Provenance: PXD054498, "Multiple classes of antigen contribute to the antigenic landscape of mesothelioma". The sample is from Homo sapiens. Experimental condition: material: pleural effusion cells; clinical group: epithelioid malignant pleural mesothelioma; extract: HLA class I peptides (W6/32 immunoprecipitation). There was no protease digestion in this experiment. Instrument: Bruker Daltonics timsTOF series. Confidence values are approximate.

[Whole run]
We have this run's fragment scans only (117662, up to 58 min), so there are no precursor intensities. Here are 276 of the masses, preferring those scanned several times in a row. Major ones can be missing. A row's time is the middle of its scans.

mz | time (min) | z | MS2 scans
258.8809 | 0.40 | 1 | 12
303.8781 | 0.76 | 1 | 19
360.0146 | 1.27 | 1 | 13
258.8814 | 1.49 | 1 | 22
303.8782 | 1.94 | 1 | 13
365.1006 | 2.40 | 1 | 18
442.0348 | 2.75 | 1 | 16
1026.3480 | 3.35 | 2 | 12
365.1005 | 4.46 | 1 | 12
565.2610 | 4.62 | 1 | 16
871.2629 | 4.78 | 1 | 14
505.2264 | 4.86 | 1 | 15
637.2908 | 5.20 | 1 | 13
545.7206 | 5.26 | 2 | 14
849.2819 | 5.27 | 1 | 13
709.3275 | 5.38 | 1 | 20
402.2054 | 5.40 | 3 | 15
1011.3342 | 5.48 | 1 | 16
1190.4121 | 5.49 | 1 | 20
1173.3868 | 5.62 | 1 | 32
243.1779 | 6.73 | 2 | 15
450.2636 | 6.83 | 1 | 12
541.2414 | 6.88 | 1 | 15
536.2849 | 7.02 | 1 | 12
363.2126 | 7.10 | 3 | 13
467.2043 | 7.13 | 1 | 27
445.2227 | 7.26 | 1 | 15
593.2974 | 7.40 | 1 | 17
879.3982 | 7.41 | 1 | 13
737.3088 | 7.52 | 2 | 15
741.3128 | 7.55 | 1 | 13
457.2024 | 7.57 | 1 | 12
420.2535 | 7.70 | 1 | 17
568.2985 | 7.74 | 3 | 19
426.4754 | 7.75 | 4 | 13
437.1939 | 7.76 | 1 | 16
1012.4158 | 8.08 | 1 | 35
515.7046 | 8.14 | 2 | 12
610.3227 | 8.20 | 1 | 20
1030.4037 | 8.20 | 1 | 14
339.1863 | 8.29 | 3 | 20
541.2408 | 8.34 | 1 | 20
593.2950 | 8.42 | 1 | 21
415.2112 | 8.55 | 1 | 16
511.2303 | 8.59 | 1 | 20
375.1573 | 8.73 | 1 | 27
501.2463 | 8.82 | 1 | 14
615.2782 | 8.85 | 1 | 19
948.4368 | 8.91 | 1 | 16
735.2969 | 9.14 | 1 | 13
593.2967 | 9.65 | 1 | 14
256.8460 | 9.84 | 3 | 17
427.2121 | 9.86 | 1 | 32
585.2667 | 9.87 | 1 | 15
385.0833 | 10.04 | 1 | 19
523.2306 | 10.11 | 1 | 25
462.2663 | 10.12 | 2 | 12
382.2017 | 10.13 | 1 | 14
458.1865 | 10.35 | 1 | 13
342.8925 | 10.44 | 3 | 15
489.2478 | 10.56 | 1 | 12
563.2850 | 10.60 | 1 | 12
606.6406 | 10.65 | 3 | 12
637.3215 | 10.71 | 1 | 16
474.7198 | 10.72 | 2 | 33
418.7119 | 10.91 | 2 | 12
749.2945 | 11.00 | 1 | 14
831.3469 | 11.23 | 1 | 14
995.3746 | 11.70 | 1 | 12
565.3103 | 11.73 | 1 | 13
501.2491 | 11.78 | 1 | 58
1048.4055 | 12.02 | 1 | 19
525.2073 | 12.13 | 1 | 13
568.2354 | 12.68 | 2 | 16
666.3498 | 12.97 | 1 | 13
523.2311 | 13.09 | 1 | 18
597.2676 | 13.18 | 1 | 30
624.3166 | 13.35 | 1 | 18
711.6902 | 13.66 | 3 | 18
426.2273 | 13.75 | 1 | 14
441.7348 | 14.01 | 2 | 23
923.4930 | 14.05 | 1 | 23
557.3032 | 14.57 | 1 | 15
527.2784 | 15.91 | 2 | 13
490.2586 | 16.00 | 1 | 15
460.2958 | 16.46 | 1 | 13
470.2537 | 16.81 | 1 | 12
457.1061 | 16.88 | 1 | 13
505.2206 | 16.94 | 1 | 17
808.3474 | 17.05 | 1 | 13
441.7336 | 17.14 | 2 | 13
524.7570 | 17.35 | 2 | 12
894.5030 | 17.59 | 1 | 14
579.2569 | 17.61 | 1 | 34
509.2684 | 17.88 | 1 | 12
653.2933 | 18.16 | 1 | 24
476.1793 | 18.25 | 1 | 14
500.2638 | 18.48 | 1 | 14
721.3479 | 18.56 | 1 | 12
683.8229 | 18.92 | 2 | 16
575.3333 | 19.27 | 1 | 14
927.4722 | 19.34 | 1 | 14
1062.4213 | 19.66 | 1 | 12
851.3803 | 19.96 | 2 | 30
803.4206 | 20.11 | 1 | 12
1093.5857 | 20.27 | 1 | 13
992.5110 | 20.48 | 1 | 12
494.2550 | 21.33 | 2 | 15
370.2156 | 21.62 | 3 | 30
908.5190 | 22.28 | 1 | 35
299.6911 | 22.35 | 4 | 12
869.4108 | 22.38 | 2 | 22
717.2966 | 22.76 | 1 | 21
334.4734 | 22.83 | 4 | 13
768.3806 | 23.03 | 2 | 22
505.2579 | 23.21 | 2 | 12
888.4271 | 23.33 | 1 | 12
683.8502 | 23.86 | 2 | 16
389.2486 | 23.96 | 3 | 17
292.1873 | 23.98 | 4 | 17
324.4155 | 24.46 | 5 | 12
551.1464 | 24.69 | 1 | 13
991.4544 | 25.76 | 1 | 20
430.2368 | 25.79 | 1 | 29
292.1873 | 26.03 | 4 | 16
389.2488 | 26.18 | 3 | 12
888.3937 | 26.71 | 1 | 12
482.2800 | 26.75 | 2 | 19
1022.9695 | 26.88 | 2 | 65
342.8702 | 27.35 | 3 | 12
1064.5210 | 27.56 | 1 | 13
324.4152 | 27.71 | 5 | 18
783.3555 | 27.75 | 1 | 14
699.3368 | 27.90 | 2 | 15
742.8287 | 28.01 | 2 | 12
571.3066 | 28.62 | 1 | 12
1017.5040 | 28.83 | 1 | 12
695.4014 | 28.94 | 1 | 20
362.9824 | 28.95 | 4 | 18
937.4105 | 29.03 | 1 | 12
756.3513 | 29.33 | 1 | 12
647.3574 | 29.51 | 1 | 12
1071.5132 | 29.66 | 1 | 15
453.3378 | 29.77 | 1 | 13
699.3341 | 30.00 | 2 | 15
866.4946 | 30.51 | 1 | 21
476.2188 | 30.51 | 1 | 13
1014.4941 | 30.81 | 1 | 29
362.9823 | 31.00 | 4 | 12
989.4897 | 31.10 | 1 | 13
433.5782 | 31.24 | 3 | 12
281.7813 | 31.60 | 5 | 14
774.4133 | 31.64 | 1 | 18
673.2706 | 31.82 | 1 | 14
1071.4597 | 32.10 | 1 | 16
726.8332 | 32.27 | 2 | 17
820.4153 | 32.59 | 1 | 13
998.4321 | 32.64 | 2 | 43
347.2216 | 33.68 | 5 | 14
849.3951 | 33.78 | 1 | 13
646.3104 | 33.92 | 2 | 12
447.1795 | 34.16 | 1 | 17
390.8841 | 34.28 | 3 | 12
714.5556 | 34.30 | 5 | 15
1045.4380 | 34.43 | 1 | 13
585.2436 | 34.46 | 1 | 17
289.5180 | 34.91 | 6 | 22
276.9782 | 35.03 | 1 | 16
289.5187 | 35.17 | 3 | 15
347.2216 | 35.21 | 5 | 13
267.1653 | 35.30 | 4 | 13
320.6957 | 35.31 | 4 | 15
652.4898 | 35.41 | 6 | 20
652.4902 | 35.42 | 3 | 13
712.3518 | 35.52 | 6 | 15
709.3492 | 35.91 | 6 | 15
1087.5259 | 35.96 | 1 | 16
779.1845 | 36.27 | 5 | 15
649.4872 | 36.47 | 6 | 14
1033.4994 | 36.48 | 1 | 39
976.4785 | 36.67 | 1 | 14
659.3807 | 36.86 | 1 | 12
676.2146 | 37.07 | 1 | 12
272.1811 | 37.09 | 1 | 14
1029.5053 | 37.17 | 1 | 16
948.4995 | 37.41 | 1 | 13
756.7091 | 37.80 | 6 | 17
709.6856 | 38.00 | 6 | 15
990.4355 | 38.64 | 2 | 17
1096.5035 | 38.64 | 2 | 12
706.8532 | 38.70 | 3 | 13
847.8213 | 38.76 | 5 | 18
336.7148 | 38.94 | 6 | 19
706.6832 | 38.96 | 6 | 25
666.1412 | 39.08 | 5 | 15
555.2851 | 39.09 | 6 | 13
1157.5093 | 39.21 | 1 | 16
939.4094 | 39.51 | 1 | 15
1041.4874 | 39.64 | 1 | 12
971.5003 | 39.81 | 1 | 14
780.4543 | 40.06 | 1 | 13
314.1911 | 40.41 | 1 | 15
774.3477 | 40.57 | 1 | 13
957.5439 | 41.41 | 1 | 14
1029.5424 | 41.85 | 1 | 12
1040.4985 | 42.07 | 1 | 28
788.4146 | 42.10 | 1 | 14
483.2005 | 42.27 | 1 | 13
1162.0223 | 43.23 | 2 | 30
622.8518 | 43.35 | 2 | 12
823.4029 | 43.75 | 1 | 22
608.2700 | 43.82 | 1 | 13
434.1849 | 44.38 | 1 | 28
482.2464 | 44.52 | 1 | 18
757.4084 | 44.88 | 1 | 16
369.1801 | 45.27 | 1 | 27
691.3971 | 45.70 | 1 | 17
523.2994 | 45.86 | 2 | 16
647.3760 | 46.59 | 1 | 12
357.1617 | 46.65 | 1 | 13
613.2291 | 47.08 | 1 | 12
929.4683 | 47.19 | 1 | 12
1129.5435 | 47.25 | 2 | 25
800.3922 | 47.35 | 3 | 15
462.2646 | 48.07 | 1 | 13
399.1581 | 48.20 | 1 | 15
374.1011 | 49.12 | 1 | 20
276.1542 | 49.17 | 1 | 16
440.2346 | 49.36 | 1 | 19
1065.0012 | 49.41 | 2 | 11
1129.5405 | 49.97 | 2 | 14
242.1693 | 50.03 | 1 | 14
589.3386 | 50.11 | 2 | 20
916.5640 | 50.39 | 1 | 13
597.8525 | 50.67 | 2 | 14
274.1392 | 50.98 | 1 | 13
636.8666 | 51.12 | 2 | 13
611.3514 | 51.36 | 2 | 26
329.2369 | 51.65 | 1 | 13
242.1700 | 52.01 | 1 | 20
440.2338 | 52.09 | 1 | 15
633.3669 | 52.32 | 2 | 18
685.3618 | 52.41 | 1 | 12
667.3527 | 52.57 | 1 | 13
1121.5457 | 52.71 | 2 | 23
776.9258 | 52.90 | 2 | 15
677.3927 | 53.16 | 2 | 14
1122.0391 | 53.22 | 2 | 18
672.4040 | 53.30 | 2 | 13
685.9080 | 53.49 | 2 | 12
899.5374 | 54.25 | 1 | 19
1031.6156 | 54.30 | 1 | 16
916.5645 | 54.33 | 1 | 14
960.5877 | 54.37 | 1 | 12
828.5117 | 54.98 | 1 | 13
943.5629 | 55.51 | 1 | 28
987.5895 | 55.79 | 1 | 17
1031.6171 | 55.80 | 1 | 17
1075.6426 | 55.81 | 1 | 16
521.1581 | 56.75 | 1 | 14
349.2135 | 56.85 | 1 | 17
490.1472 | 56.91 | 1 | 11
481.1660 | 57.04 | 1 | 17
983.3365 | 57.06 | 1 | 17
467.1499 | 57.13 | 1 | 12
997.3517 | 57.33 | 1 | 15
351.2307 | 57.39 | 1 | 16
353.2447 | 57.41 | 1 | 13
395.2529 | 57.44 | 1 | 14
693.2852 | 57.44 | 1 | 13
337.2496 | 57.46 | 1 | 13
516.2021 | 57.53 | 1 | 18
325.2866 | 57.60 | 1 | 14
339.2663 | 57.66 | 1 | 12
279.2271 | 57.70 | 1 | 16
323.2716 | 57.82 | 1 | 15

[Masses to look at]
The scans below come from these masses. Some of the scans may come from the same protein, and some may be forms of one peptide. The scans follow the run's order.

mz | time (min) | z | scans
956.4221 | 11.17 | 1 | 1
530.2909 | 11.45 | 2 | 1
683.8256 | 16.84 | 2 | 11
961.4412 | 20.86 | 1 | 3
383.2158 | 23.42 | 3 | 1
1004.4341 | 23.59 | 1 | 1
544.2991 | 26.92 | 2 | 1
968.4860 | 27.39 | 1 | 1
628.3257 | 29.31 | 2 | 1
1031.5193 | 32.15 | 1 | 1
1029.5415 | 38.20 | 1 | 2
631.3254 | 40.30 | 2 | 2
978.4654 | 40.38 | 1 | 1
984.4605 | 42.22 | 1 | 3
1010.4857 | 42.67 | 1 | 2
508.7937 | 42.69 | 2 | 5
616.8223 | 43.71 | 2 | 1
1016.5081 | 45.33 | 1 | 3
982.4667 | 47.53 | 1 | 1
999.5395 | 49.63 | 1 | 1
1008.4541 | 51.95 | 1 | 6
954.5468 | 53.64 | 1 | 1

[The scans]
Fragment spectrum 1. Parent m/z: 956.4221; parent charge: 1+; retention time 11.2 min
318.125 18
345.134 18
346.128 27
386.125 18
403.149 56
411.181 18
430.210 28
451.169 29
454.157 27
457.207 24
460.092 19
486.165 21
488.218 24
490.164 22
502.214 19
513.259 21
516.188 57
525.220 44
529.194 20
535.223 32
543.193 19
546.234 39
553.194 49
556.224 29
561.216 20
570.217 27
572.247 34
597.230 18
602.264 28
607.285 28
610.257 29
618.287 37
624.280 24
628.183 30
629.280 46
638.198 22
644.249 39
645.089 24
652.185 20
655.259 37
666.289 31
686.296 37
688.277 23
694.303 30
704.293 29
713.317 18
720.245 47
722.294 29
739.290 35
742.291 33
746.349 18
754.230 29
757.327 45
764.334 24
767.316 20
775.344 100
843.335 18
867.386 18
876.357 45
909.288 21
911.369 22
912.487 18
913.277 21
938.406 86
Candidate: LTSEDTGAY - 99%
Source protein: Threonylcarbamoyladenosine tRNA methylthiotransferase (CDKAL1, Q5VV42)
Assigned peaks: 318.125 = internal-TSE, 345.134 = internal-DTGA, 346.128 = internal-EDT, 403.149 = internal-EDTG, 411.181 = y4+, 546.234 = b5+, 629.280 = b6-H2O+, 655.259 = y6+, 686.296 = b7-H2O+, 704.293 = b7+, 742.291 = y7+, 757.327 = b8-H2O+, 775.344 = b8+, 843.335 = y8+, 938.406 = parent-H2O+

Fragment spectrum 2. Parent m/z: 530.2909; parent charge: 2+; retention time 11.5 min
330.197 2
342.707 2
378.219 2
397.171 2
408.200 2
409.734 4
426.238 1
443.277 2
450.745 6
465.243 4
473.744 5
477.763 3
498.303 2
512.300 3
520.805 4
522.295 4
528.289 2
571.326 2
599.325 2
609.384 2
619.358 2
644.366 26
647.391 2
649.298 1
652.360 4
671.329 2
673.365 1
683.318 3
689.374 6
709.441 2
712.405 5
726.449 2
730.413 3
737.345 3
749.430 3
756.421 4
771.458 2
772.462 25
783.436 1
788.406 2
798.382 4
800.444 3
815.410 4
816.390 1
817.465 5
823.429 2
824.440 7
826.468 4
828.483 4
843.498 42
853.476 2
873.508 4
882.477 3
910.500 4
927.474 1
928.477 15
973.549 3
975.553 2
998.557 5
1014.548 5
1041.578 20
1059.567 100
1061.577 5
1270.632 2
Candidate: SEAKNRELL - 99%
Source protein: Serine/threonine-protein kinase MRCK beta (CDC42BPB, Q9Y5S2)
Assigned peaks: 378.219 = y6-NH3++, 408.200 = b7++, 477.763 = y8-H2O++, 528.289 = internal-KNRE, 644.366 = y5+, 772.462 = y6+, 826.468 = y7-NH3+, 843.498 = y7+, 928.477 = b8+, 1059.567 = parent+

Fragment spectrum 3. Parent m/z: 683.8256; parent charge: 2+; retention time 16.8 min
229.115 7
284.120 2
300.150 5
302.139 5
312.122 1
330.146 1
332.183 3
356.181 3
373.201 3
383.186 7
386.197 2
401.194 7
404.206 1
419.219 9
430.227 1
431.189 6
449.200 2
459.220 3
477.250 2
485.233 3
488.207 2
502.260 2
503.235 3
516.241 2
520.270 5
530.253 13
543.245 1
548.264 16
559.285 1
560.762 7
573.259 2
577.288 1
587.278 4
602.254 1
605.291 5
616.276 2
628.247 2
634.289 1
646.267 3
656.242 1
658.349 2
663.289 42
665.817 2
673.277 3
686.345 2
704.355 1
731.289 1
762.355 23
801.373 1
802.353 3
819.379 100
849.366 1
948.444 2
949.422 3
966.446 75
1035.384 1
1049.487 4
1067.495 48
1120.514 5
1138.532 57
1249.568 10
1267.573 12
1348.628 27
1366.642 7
Candidate: no confident match

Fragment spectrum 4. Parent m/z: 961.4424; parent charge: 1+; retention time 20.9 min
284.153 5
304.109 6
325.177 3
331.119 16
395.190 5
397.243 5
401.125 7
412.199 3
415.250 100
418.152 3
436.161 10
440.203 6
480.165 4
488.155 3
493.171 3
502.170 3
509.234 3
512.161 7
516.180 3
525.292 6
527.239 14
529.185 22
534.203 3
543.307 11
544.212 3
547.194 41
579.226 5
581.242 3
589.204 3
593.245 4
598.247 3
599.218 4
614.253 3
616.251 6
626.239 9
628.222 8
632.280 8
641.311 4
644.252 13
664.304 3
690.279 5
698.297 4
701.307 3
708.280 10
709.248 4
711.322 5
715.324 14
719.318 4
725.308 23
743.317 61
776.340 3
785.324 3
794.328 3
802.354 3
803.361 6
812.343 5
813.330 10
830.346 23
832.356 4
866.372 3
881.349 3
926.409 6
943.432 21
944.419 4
Candidate: SESDQPVSL - 99%
Source protein: Nuclear receptor-interacting protein 1 (NRIP1, P48552)
Assigned peaks: 284.153 = internal-PVS, 304.109 = b3+, 331.119 = internal-SDQ, 397.243 = y4-H2O+, 401.125 = b4-H2O+, 415.250 = y4+, 440.203 = internal-DQPV, 525.292 = y5-H2O+, 529.185 = b5-H2O+, 543.307 = y5+, 547.194 = b5+, 616.251 = a6+, 626.239 = b6-H2O+, 641.311 = y6-NH3+, 644.252 = b6+, 715.324 = a7+, 725.308 = b7-H2O+, 743.317 = b7+, 802.354 = a8+, 812.343 = b8-H2O+, 813.330 = b8-NH3+, 830.346 = b8+, 943.432 = parent-H2O+, 944.419 = parent-NH3+

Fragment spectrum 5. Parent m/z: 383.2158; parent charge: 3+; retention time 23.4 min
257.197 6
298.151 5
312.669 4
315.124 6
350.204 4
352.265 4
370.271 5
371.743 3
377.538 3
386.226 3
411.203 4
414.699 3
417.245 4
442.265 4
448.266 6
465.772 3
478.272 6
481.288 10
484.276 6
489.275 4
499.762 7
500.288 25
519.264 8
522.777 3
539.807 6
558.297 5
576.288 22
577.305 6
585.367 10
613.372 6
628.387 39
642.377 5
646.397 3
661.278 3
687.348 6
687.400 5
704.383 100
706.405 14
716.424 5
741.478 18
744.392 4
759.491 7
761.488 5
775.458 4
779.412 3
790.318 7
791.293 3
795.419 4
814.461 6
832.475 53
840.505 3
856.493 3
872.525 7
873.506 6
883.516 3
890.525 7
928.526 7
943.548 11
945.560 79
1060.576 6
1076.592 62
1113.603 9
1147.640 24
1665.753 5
Candidate: AMLKKGWKW - 99%
Source protein: Holocytochrome c-type synthase (HCCS, P53701)
Assigned peaks: 257.197 = internal-KK, 377.538 = parent-NH3+++, 500.288 = internal-KKGW, 519.264 = y3+, 576.288 = y4+, 704.383 = y5+, 832.475 = y6+, 928.526 = y7-NH3+, 943.548 = b8+, 945.560 = y7+, 1076.592 = y8+, 1147.640 = parent+

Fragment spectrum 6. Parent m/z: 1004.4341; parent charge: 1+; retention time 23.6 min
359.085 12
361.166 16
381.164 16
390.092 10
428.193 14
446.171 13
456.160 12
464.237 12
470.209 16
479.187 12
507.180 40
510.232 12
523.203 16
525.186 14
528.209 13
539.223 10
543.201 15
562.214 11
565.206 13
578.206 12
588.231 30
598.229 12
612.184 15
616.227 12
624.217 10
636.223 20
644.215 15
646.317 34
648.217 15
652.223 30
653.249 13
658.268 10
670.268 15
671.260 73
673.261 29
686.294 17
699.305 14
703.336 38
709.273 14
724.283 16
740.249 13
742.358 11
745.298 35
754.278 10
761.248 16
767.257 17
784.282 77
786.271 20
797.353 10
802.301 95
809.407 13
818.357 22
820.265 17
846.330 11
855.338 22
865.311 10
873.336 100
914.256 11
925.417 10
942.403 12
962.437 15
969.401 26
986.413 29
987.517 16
Candidate: GEDGPSQMAL - 99%
Source protein: Transketolase (TKT, P29401)
Assigned peaks: 456.160 = b5+, 525.186 = b6-H2O+, 543.201 = b6+, 646.317 = y6+, 653.249 = b7-H2O+, 671.260 = b7+, 703.336 = y7+, 784.282 = b8-H2O+, 802.301 = b8+, 818.357 = y8+, 855.338 = b9-H2O+, 873.336 = b9+, 986.413 = parent-H2O+

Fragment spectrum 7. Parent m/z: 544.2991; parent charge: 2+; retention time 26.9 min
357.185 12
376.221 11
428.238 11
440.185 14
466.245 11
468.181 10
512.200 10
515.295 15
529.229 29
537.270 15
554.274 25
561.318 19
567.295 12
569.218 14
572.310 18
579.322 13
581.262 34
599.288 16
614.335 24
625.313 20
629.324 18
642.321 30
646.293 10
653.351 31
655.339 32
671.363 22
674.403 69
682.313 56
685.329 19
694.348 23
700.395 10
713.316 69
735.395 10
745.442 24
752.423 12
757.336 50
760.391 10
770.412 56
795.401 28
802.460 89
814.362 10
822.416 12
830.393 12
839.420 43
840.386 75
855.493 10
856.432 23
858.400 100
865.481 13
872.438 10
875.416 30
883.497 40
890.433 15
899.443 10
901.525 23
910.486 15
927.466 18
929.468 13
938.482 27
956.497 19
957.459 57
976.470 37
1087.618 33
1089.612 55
Candidate: GEVGALDKSVL - 99%
Source protein: Cullin-7 (CUL7, Q14999)
Assigned peaks: 561.318 = y5+, 674.403 = y6+, 745.442 = y7+, 770.412 = b8+, 802.460 = y8+, 839.420 = b9-H2O+, 840.386 = b9-NH3+, 901.525 = y9+, 938.482 = b10-H2O+, 956.497 = b10+

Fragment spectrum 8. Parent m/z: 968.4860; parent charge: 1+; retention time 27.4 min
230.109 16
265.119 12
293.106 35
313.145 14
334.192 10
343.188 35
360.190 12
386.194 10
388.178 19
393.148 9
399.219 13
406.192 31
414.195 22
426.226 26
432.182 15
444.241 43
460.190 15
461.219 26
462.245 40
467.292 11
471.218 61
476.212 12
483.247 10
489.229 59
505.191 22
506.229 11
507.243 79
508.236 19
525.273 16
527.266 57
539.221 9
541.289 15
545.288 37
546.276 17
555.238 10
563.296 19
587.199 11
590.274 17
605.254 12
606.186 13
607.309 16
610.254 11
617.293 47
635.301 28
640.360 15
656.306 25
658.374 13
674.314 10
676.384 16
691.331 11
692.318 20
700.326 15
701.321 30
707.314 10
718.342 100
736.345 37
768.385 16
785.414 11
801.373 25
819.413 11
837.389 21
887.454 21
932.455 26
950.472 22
Candidate: EYITQTTL - 99%
Source protein: E3 ubiquitin-protein ligase MSL2 (MSL2, Q9HCI7)
Assigned peaks: 230.109 = internal-TQ, 265.119 = a2+, 293.106 = b2+, 334.192 = y3+, 343.188 = internal-ITQ, 406.192 = b3+, 444.241 = y4-H2O+, 462.245 = y4+, 489.229 = b4-H2O+, 507.243 = b4+, 545.288 = y5-H2O+, 546.276 = y5-NH3+, 563.296 = y5+, 607.309 = a5+, 617.293 = b5-H2O+, 635.301 = b5+, 658.374 = y6-H2O+, 676.384 = y6+, 718.342 = b6-H2O+, 736.345 = b6+, 837.389 = b7+, 950.472 = parent-H2O+

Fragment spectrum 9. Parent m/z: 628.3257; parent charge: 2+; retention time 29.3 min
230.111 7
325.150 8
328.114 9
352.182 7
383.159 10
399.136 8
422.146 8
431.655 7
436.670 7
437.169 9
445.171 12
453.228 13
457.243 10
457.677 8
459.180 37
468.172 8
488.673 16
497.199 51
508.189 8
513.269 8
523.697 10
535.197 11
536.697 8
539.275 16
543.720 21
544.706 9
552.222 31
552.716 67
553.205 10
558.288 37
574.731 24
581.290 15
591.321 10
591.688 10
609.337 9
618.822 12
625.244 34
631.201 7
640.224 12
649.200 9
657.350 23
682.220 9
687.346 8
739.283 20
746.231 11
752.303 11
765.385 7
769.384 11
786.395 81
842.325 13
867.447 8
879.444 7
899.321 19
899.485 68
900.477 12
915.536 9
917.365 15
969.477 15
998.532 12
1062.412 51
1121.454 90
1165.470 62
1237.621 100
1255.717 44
Candidate: QEVLEVTTSHL - 99%
Source protein: THAP domain-containing protein 5 (THAP5, Q7Z6K1)
Assigned peaks: 230.111 = a2+, 453.228 = b4-NH3+, 457.243 = y4+, 558.288 = y5+, 581.290 = b5-H2O+, 657.350 = y6+, 786.395 = y7+, 899.485 = y8+, 900.477 = b8+, 969.477 = b9-H2O+, 998.532 = y9+

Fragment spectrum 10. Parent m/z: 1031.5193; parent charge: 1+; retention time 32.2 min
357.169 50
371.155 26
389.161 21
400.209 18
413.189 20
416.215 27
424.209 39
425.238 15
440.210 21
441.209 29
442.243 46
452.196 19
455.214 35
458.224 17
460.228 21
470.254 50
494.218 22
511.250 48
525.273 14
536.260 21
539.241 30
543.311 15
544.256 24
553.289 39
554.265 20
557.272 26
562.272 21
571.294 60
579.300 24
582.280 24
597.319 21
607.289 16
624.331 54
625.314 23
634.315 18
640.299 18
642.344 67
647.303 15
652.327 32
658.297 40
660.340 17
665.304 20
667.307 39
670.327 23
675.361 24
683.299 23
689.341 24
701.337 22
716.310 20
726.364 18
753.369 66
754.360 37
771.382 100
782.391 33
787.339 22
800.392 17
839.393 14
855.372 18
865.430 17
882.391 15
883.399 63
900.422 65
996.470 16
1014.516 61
Candidate: LENLTAEEL - 90%; or QEVTALEEI - 5%
Another sequence also explains some of the peaks.
Source protein: Apoptosis-associated speck-like protein containing a CARD (PYCARD, Q9ULZ3)
Assigned peaks, taking the likeliest candidate: 357.169 = b3+, 400.209 = internal-NLTA, 458.224 = internal-ENLT, 470.254 = b4+, 543.311 = a5+, 544.256 = y5-H2O+, 553.289 = b5-H2O+, 554.265 = b5-NH3+, 562.272 = y5+, 571.294 = b5+, 624.331 = b6-H2O+, 625.314 = b6-NH3+, 642.344 = b6+, 675.361 = y6+, 753.369 = b7-H2O+, 754.360 = b7-NH3+, 771.382 = b7+, 882.391 = b8-H2O+, 883.399 = b8-NH3+, 900.422 = b8+, 1014.516 = parent-NH3+

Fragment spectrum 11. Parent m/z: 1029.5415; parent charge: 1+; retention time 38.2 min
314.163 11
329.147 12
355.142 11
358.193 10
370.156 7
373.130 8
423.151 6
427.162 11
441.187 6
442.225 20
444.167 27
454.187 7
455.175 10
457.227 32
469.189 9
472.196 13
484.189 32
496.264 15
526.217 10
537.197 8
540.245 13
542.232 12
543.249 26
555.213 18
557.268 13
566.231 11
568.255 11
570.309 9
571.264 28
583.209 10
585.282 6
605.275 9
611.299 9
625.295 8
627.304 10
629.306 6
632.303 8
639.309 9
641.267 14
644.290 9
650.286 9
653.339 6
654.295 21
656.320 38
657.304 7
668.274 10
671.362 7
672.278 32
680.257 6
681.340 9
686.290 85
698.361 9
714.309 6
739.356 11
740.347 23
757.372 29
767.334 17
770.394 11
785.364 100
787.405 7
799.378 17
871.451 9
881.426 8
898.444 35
Candidate: LEAQEDVLL - 99%
Source protein: Cullin-7 (CUL7, Q14999)
Assigned peaks: 314.163 = b3+, 329.147 = internal-EAQ, 373.130 = internal-QED, 442.225 = b4+, 444.167 = internal-AQED, 457.227 = internal-EDVL, 472.196 = internal-QEDV, 570.309 = y5-H2O+, 571.264 = b5+, 668.274 = b6-H2O+, 686.290 = b6+, 698.361 = y6-H2O+, 757.372 = a7+, 767.334 = b7-H2O+, 770.394 = y7-NH3+, 785.364 = b7+, 787.405 = y7+, 881.426 = b8-NH3+, 898.444 = b8+

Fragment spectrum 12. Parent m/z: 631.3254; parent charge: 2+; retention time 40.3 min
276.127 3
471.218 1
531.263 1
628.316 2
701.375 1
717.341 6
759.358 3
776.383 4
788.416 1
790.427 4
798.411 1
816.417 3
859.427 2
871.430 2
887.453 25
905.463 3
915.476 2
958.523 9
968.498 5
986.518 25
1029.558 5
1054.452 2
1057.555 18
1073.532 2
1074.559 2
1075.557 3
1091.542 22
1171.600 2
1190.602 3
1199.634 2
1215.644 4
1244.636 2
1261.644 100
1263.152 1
Candidate: AVWDRMKVAW - 99%
Source protein: Holocytochrome c-type synthase (HCCS, P53701)
Assigned peaks: 276.127 = y2+, 531.263 = internal-DRMK, 628.316 = b5+, 759.358 = b6+, 790.427 = y6+, 887.453 = b7+, 905.463 = y7+, 958.523 = a8+, 968.498 = b8-H2O+, 986.518 = b8+, 1029.558 = a9+, 1057.555 = b9+, 1073.532 = y8-H2O+, 1091.542 = y8+, 1190.602 = y9+, 1261.644 = parent+

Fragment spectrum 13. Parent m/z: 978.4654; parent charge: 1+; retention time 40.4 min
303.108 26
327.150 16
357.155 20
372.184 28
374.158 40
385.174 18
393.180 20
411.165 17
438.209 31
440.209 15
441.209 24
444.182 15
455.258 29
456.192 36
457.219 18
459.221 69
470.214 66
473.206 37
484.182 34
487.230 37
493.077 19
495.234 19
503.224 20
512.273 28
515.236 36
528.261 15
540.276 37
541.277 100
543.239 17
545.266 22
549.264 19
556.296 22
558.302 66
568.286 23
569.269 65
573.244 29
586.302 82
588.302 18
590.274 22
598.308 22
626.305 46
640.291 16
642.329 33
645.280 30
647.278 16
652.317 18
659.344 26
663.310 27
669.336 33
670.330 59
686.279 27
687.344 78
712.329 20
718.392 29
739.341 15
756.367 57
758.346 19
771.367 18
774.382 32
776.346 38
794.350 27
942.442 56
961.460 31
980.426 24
Candidate: ALMNGVTSW - 99%
Source protein: TRPM8 channel-associated factor 1 (TCAF1, Q9Y4C2)
Assigned peaks: 303.108 = internal-MNG, 372.184 = internal-NGVT, 393.180 = y3+, 470.214 = b5-NH3+, 487.230 = b5+, 549.264 = y5+, 558.302 = a6+, 568.286 = b6-H2O+, 569.269 = b6-NH3+, 586.302 = b6+, 663.310 = y6+, 669.336 = b7-H2O+, 670.330 = b7-NH3+, 687.344 = b7+, 756.367 = b8-H2O+, 774.382 = b8+, 776.346 = y7-H2O+, 794.350 = y7+, 961.460 = parent-NH3+

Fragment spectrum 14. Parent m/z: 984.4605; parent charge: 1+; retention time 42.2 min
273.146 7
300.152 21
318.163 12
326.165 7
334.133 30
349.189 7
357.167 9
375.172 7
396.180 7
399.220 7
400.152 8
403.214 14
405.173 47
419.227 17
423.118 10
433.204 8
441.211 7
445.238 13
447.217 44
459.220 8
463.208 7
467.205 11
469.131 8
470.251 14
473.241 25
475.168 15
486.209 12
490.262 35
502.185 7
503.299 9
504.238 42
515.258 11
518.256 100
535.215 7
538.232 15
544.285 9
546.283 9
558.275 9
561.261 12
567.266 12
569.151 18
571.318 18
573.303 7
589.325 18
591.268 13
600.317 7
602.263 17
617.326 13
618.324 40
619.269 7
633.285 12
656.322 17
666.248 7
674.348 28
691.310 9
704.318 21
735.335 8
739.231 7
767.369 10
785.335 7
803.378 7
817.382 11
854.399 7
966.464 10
Candidate: ALDFAVGEY - 99%
Source protein: Cystatin-C (CST3, P01034)
Assigned peaks: 300.152 = b3+, 334.133 = internal-DFA, 357.167 = internal-AVGE, 419.227 = a4+, 433.204 = internal-DFAV, 447.217 = b4+, 467.205 = y4+, 490.262 = a5+, 518.256 = b5+, 538.232 = y5+, 589.325 = a6+, 617.326 = b6+, 656.322 = b7-H2O+, 674.348 = b7+, 803.378 = b8+, 966.464 = parent-H2O+

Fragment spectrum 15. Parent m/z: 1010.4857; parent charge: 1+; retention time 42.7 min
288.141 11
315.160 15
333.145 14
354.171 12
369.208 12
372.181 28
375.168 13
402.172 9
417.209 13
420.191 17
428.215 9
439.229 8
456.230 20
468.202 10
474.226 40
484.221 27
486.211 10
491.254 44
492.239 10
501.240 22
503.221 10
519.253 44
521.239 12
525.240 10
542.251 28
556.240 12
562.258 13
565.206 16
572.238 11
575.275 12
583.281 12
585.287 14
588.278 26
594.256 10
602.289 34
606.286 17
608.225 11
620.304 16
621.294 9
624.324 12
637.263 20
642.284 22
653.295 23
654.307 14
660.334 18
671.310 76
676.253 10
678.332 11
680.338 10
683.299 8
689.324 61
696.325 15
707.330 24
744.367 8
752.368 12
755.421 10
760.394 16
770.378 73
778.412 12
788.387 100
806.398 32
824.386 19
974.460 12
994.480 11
Candidate: SVQGFSTVW - 99%
Source protein: Spartin (SPART, Q8N0X7)
Assigned peaks: 315.160 = b3+, 354.171 = b4-H2O+, 372.181 = b4+, 474.226 = y4-H2O+, 491.254 = a5+, 492.239 = y4+, 501.240 = b5-H2O+, 519.253 = b5+, 588.278 = b6-H2O+, 606.286 = b6+, 621.294 = y5-H2O+, 678.332 = y6-H2O+, 689.324 = b7-H2O+, 696.325 = y6+, 707.330 = b7+, 778.412 = a8+, 788.387 = b8-H2O+, 806.398 = b8+, 824.386 = y7+

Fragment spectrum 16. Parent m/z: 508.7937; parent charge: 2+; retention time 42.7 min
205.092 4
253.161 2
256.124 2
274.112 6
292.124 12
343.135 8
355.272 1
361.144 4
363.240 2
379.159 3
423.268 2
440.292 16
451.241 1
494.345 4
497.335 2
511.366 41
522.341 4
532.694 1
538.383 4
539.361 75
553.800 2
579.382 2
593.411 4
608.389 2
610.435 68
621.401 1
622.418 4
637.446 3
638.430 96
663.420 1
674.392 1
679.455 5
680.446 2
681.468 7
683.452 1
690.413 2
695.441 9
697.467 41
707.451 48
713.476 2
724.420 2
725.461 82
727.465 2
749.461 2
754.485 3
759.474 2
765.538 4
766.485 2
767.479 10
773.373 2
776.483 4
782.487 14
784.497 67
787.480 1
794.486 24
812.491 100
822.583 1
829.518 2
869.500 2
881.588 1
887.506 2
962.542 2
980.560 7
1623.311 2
Candidate: RLLGVVSSW - 99%
Source protein: Cullin-7 (CUL7, Q14999)
Assigned peaks: 205.092 = y1+, 253.161 = b2-NH3+, 274.112 = y2-H2O+, 292.124 = y2+, 355.272 = a3+, 361.144 = y3-H2O+, 363.240 = b7++, 379.159 = y3+, 423.268 = b4-NH3+, 440.292 = b4+, 511.366 = a5+, 522.341 = b5-NH3+, 539.361 = b5+, 610.435 = a6+, 621.401 = b6-NH3+, 638.430 = b6+, 697.467 = a7+, 707.451 = b7-H2O+, 725.461 = b7+, 784.497 = a8+, 794.486 = b8-H2O+, 812.491 = b8+

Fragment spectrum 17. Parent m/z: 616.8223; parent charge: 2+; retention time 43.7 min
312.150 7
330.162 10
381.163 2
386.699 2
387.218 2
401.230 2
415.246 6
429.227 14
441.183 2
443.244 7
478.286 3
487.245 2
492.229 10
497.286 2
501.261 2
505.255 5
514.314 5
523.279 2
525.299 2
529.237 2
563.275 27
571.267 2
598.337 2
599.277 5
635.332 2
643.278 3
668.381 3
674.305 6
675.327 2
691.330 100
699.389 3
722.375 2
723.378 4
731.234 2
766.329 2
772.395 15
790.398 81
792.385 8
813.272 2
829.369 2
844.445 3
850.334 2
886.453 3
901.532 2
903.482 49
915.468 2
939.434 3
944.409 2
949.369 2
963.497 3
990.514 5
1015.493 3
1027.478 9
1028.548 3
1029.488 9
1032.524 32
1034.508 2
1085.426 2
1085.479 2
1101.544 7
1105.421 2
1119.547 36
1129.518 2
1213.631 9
Candidate: ISELVQAMRW - 99%
Source protein: Cullin-7 (CUL7, Q14999)
Assigned peaks: 312.150 = b3-H2O+, 330.162 = b3+, 415.246 = a4+, 429.227 = internal-SELV, 443.244 = b4+, 487.245 = internal-QAMR, 492.229 = y3+, 563.275 = y4+, 674.305 = y5-NH3+, 691.330 = y5+, 790.398 = y6+, 886.453 = y7-NH3+, 903.482 = y7+, 1015.493 = y8-NH3+, 1028.548 = b9+, 1032.524 = y8+, 1101.544 = y9-H2O+, 1119.547 = y9+

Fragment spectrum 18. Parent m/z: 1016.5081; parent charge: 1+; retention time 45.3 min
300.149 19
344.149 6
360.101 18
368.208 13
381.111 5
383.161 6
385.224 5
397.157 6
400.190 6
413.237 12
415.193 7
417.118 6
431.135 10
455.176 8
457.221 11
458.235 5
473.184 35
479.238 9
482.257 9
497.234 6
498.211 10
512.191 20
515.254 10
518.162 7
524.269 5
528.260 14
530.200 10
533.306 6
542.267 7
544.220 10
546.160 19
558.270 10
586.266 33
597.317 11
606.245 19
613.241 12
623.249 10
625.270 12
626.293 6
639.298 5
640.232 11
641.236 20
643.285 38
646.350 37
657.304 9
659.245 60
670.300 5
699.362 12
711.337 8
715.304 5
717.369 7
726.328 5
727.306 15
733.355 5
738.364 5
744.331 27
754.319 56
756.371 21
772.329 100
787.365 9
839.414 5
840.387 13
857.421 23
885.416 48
Candidate: GEILDDEIL - 99%
Source protein: Cullin-7 (CUL7, Q14999)
Assigned peaks: 300.149 = b3+, 360.101 = internal-DDE, 413.237 = b4+, 457.221 = internal-ILDD, 473.184 = internal-LDDE, 528.260 = b5+, 586.266 = y5-H2O+, 625.270 = b6-H2O+, 643.285 = b6+, 699.362 = y6-H2O+, 717.369 = y6+, 744.331 = a7+, 754.319 = b7-H2O+, 772.329 = b7+, 857.421 = a8+, 885.416 = b8+

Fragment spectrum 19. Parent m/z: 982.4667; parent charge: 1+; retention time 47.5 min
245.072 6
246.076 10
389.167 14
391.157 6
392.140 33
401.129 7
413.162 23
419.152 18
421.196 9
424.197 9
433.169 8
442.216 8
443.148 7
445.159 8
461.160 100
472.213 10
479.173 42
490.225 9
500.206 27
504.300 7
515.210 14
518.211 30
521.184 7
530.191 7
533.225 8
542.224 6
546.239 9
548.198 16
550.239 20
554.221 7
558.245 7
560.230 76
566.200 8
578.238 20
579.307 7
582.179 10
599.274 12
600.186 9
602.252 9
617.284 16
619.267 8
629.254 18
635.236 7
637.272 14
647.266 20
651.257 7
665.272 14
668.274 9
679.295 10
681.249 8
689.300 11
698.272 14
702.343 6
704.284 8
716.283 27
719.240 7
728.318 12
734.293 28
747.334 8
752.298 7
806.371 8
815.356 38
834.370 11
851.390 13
Candidate: DEFSVSSVL - 99%
Source protein: Serine/threonine-protein kinase MRCK beta (CDC42BPB, Q9Y5S2)
Assigned peaks: 245.072 = b2+, 392.140 = b3+, 461.160 = b4-H2O+, 479.173 = b4+, 504.300 = y5+, 550.239 = a5+, 560.230 = b5-H2O+, 578.238 = b5+, 637.272 = a6+, 647.266 = b6-H2O+, 665.272 = b6+, 734.293 = b7-H2O+, 752.298 = b7+

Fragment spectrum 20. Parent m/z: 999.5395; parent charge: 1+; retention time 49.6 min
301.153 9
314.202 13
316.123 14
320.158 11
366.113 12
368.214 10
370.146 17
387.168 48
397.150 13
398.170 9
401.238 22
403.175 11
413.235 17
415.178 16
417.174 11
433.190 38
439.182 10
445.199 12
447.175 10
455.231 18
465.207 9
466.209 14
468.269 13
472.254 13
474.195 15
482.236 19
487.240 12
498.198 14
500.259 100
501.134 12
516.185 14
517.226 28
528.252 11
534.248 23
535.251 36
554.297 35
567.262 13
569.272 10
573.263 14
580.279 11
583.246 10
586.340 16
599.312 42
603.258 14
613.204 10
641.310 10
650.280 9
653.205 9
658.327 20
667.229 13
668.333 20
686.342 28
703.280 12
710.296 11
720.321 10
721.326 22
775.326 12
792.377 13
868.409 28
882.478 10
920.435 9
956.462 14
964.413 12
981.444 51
Candidate: WEALVSPVV - 99%
Source protein: Cullin-7 (CUL7, Q14999)
Assigned peaks: 314.202 = y3+, 316.123 = b2+, 387.168 = b3+, 401.238 = y4+, 413.235 = internal-EALV, 472.254 = a4+, 482.236 = b4-H2O+, 500.259 = b4+, 599.312 = b5+, 668.333 = b6-H2O+, 686.342 = b6+, 882.478 = b8+

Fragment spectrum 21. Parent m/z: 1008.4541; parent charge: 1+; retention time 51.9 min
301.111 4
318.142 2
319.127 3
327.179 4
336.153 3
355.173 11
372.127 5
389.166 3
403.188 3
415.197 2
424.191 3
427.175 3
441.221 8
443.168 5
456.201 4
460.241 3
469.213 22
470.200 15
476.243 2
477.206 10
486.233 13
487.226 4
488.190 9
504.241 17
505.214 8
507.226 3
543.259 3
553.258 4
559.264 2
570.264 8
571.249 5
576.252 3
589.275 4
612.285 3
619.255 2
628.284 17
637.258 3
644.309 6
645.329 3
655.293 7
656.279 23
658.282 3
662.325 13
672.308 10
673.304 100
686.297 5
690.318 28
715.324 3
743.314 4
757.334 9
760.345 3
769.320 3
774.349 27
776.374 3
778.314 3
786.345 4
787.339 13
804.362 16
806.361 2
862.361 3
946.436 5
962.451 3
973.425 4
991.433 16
Candidate: SFTPAWNW - 99%
Source protein: Apoptosis-associated speck-like protein containing a CARD (PYCARD, Q9ULZ3)
Assigned peaks: 336.153 = b3+, 355.173 = internal-PAW, 415.197 = b4-H2O+, 469.213 = internal-PAWN, 476.243 = a5+, 486.233 = b5-H2O+, 504.241 = b5+, 505.214 = y3+, 576.252 = y4+, 656.279 = y5-NH3+, 662.325 = a6+, 672.308 = b6-H2O+, 673.304 = y5+, 690.318 = b6+, 774.349 = y6+, 776.374 = a7+, 786.345 = b7-H2O+, 787.339 = b7-NH3+, 804.362 = b7+

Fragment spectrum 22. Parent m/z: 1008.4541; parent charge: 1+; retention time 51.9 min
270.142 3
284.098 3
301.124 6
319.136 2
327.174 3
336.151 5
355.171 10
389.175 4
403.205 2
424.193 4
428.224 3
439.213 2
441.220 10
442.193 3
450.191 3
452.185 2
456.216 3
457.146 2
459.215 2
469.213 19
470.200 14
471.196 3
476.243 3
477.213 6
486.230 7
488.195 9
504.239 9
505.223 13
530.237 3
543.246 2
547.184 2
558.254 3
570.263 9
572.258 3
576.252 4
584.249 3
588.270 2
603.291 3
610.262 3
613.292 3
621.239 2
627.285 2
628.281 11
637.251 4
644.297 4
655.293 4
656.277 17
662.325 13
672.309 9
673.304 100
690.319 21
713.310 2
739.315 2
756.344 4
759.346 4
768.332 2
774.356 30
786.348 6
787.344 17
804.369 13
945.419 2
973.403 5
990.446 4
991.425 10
The same precursor as scan 21 and at about the same time. Shared peaks include that scan's b3+, b5+, b6+, b7+, y3+, y4+, y5+ and y6+.
Candidate: SFTPAWNW - 99%
Source protein: Apoptosis-associated speck-like protein containing a CARD (PYCARD, Q9ULZ3)
Assigned peaks: 270.142 = internal-TPA, 301.124 = y2-H2O+, 319.136 = y2+, 336.151 = b3+, 355.171 = internal-PAW, 456.216 = internal-TPAW, 469.213 = internal-PAWN, 476.243 = a5+, 486.230 = b5-H2O+, 504.239 = b5+, 505.223 = y3+, 576.252 = y4+, 656.277 = y5-NH3+, 662.325 = a6+, 672.309 = b6-H2O+, 673.304 = y5+, 690.319 = b6+, 756.344 = y6-H2O+, 774.356 = y6+, 786.348 = b7-H2O+, 787.344 = b7-NH3+, 804.369 = b7+, 990.446 = parent-H2O+, 991.425 = parent-NH3+

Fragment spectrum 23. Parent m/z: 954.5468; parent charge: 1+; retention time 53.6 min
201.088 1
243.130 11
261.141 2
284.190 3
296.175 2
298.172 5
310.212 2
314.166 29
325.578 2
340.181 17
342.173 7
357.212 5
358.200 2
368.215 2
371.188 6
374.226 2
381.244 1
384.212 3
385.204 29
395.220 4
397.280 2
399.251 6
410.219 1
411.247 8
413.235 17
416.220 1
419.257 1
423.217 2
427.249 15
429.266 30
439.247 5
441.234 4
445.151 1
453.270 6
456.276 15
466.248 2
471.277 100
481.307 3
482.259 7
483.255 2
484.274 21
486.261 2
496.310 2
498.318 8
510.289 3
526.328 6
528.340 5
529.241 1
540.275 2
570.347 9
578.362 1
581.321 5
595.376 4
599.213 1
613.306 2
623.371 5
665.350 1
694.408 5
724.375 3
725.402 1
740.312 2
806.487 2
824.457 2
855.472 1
Candidate: AELAVPIEL - 99%
Source protein: Cullin-7 (CUL7, Q14999)
Assigned peaks: 201.088 = b2+, 243.130 = y2-H2O+, 261.141 = y2+, 284.190 = internal-LAV, 310.212 = internal-VPI, 314.166 = b3+, 340.181 = internal-PIE, 357.212 = a4+, 374.226 = y3+, 381.244 = internal-LAVP, 385.204 = b4+, 413.235 = internal-ELAV, 439.247 = internal-VPIE, 453.270 = y4-H2O+, 456.276 = a5+, 471.277 = y4+, 484.274 = b5+, 570.347 = y5+, 581.321 = b6+, 623.371 = y6-H2O+, 694.408 = b7+

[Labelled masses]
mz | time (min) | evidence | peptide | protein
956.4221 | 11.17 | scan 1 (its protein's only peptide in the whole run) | LTSEDTGAY | CDKAL1 (rests on one peptide)
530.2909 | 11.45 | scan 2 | SEAKNRELL | CDC42BPB
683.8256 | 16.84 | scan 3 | unknown | -
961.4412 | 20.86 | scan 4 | SESDQPVSL | NRIP1
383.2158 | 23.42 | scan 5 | AMLKKGWKW | HCCS
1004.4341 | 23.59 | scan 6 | GEDGPSQMAL | TKT
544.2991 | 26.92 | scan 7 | GEVGALDKSVL | CUL7
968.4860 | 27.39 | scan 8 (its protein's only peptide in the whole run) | EYITQTTL | MSL2 (rests on one peptide)
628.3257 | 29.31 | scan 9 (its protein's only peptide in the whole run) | QEVLEVTTSHL | THAP5 (rests on one peptide)
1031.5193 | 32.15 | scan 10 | LENLTAEEL | PYCARD
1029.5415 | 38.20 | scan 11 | LEAQEDVLL | CUL7
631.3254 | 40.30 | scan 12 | AVWDRMKVAW | HCCS
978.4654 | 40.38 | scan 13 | ALMNGVTSW | TCAF1
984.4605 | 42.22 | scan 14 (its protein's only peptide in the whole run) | ALDFAVGEY | CST3 (rests on one peptide)
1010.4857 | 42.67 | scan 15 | SVQGFSTVW | SPART
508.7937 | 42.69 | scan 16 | RLLGVVSSW | CUL7
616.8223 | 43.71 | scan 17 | ISELVQAMRW | CUL7
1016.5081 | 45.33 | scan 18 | GEILDDEIL | CUL7
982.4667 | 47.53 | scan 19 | DEFSVSSVL | CDC42BPB
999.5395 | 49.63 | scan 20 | WEALVSPVV | CUL7
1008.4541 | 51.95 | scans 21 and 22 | SFTPAWNW | PYCARD
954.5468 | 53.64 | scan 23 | AELAVPIEL | CUL7

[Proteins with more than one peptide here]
- Scans 2 and 19: 2 peptides of Serine/threonine-protein kinase MRCK beta (CDC42BPB, Q9Y5S2). These scans cover residues 914-922 and 1152-1160 of its 1711 residues.
- Scans 5 and 12: 2 peptides of Holocytochrome c-type synthase (HCCS, P53701). These scans cover residues 129-137 and 254-263 of its 268 residues.
- Scans 7, 11, 16, 17, 18, 20 and 23: 7 peptides of Cullin-7 (CUL7, Q14999). These scans cover residues 97-107, 304-313, 522-539, 583-591, 1043-1051 and 1275-1283 of its 1698 residues.
- Scans 10, 21 and 22: 2 peptides of Apoptosis-associated speck-like protein containing a CARD (PYCARD, Q9ULZ3). These scans cover residues 12-20 and 164-171 of its 195 residues.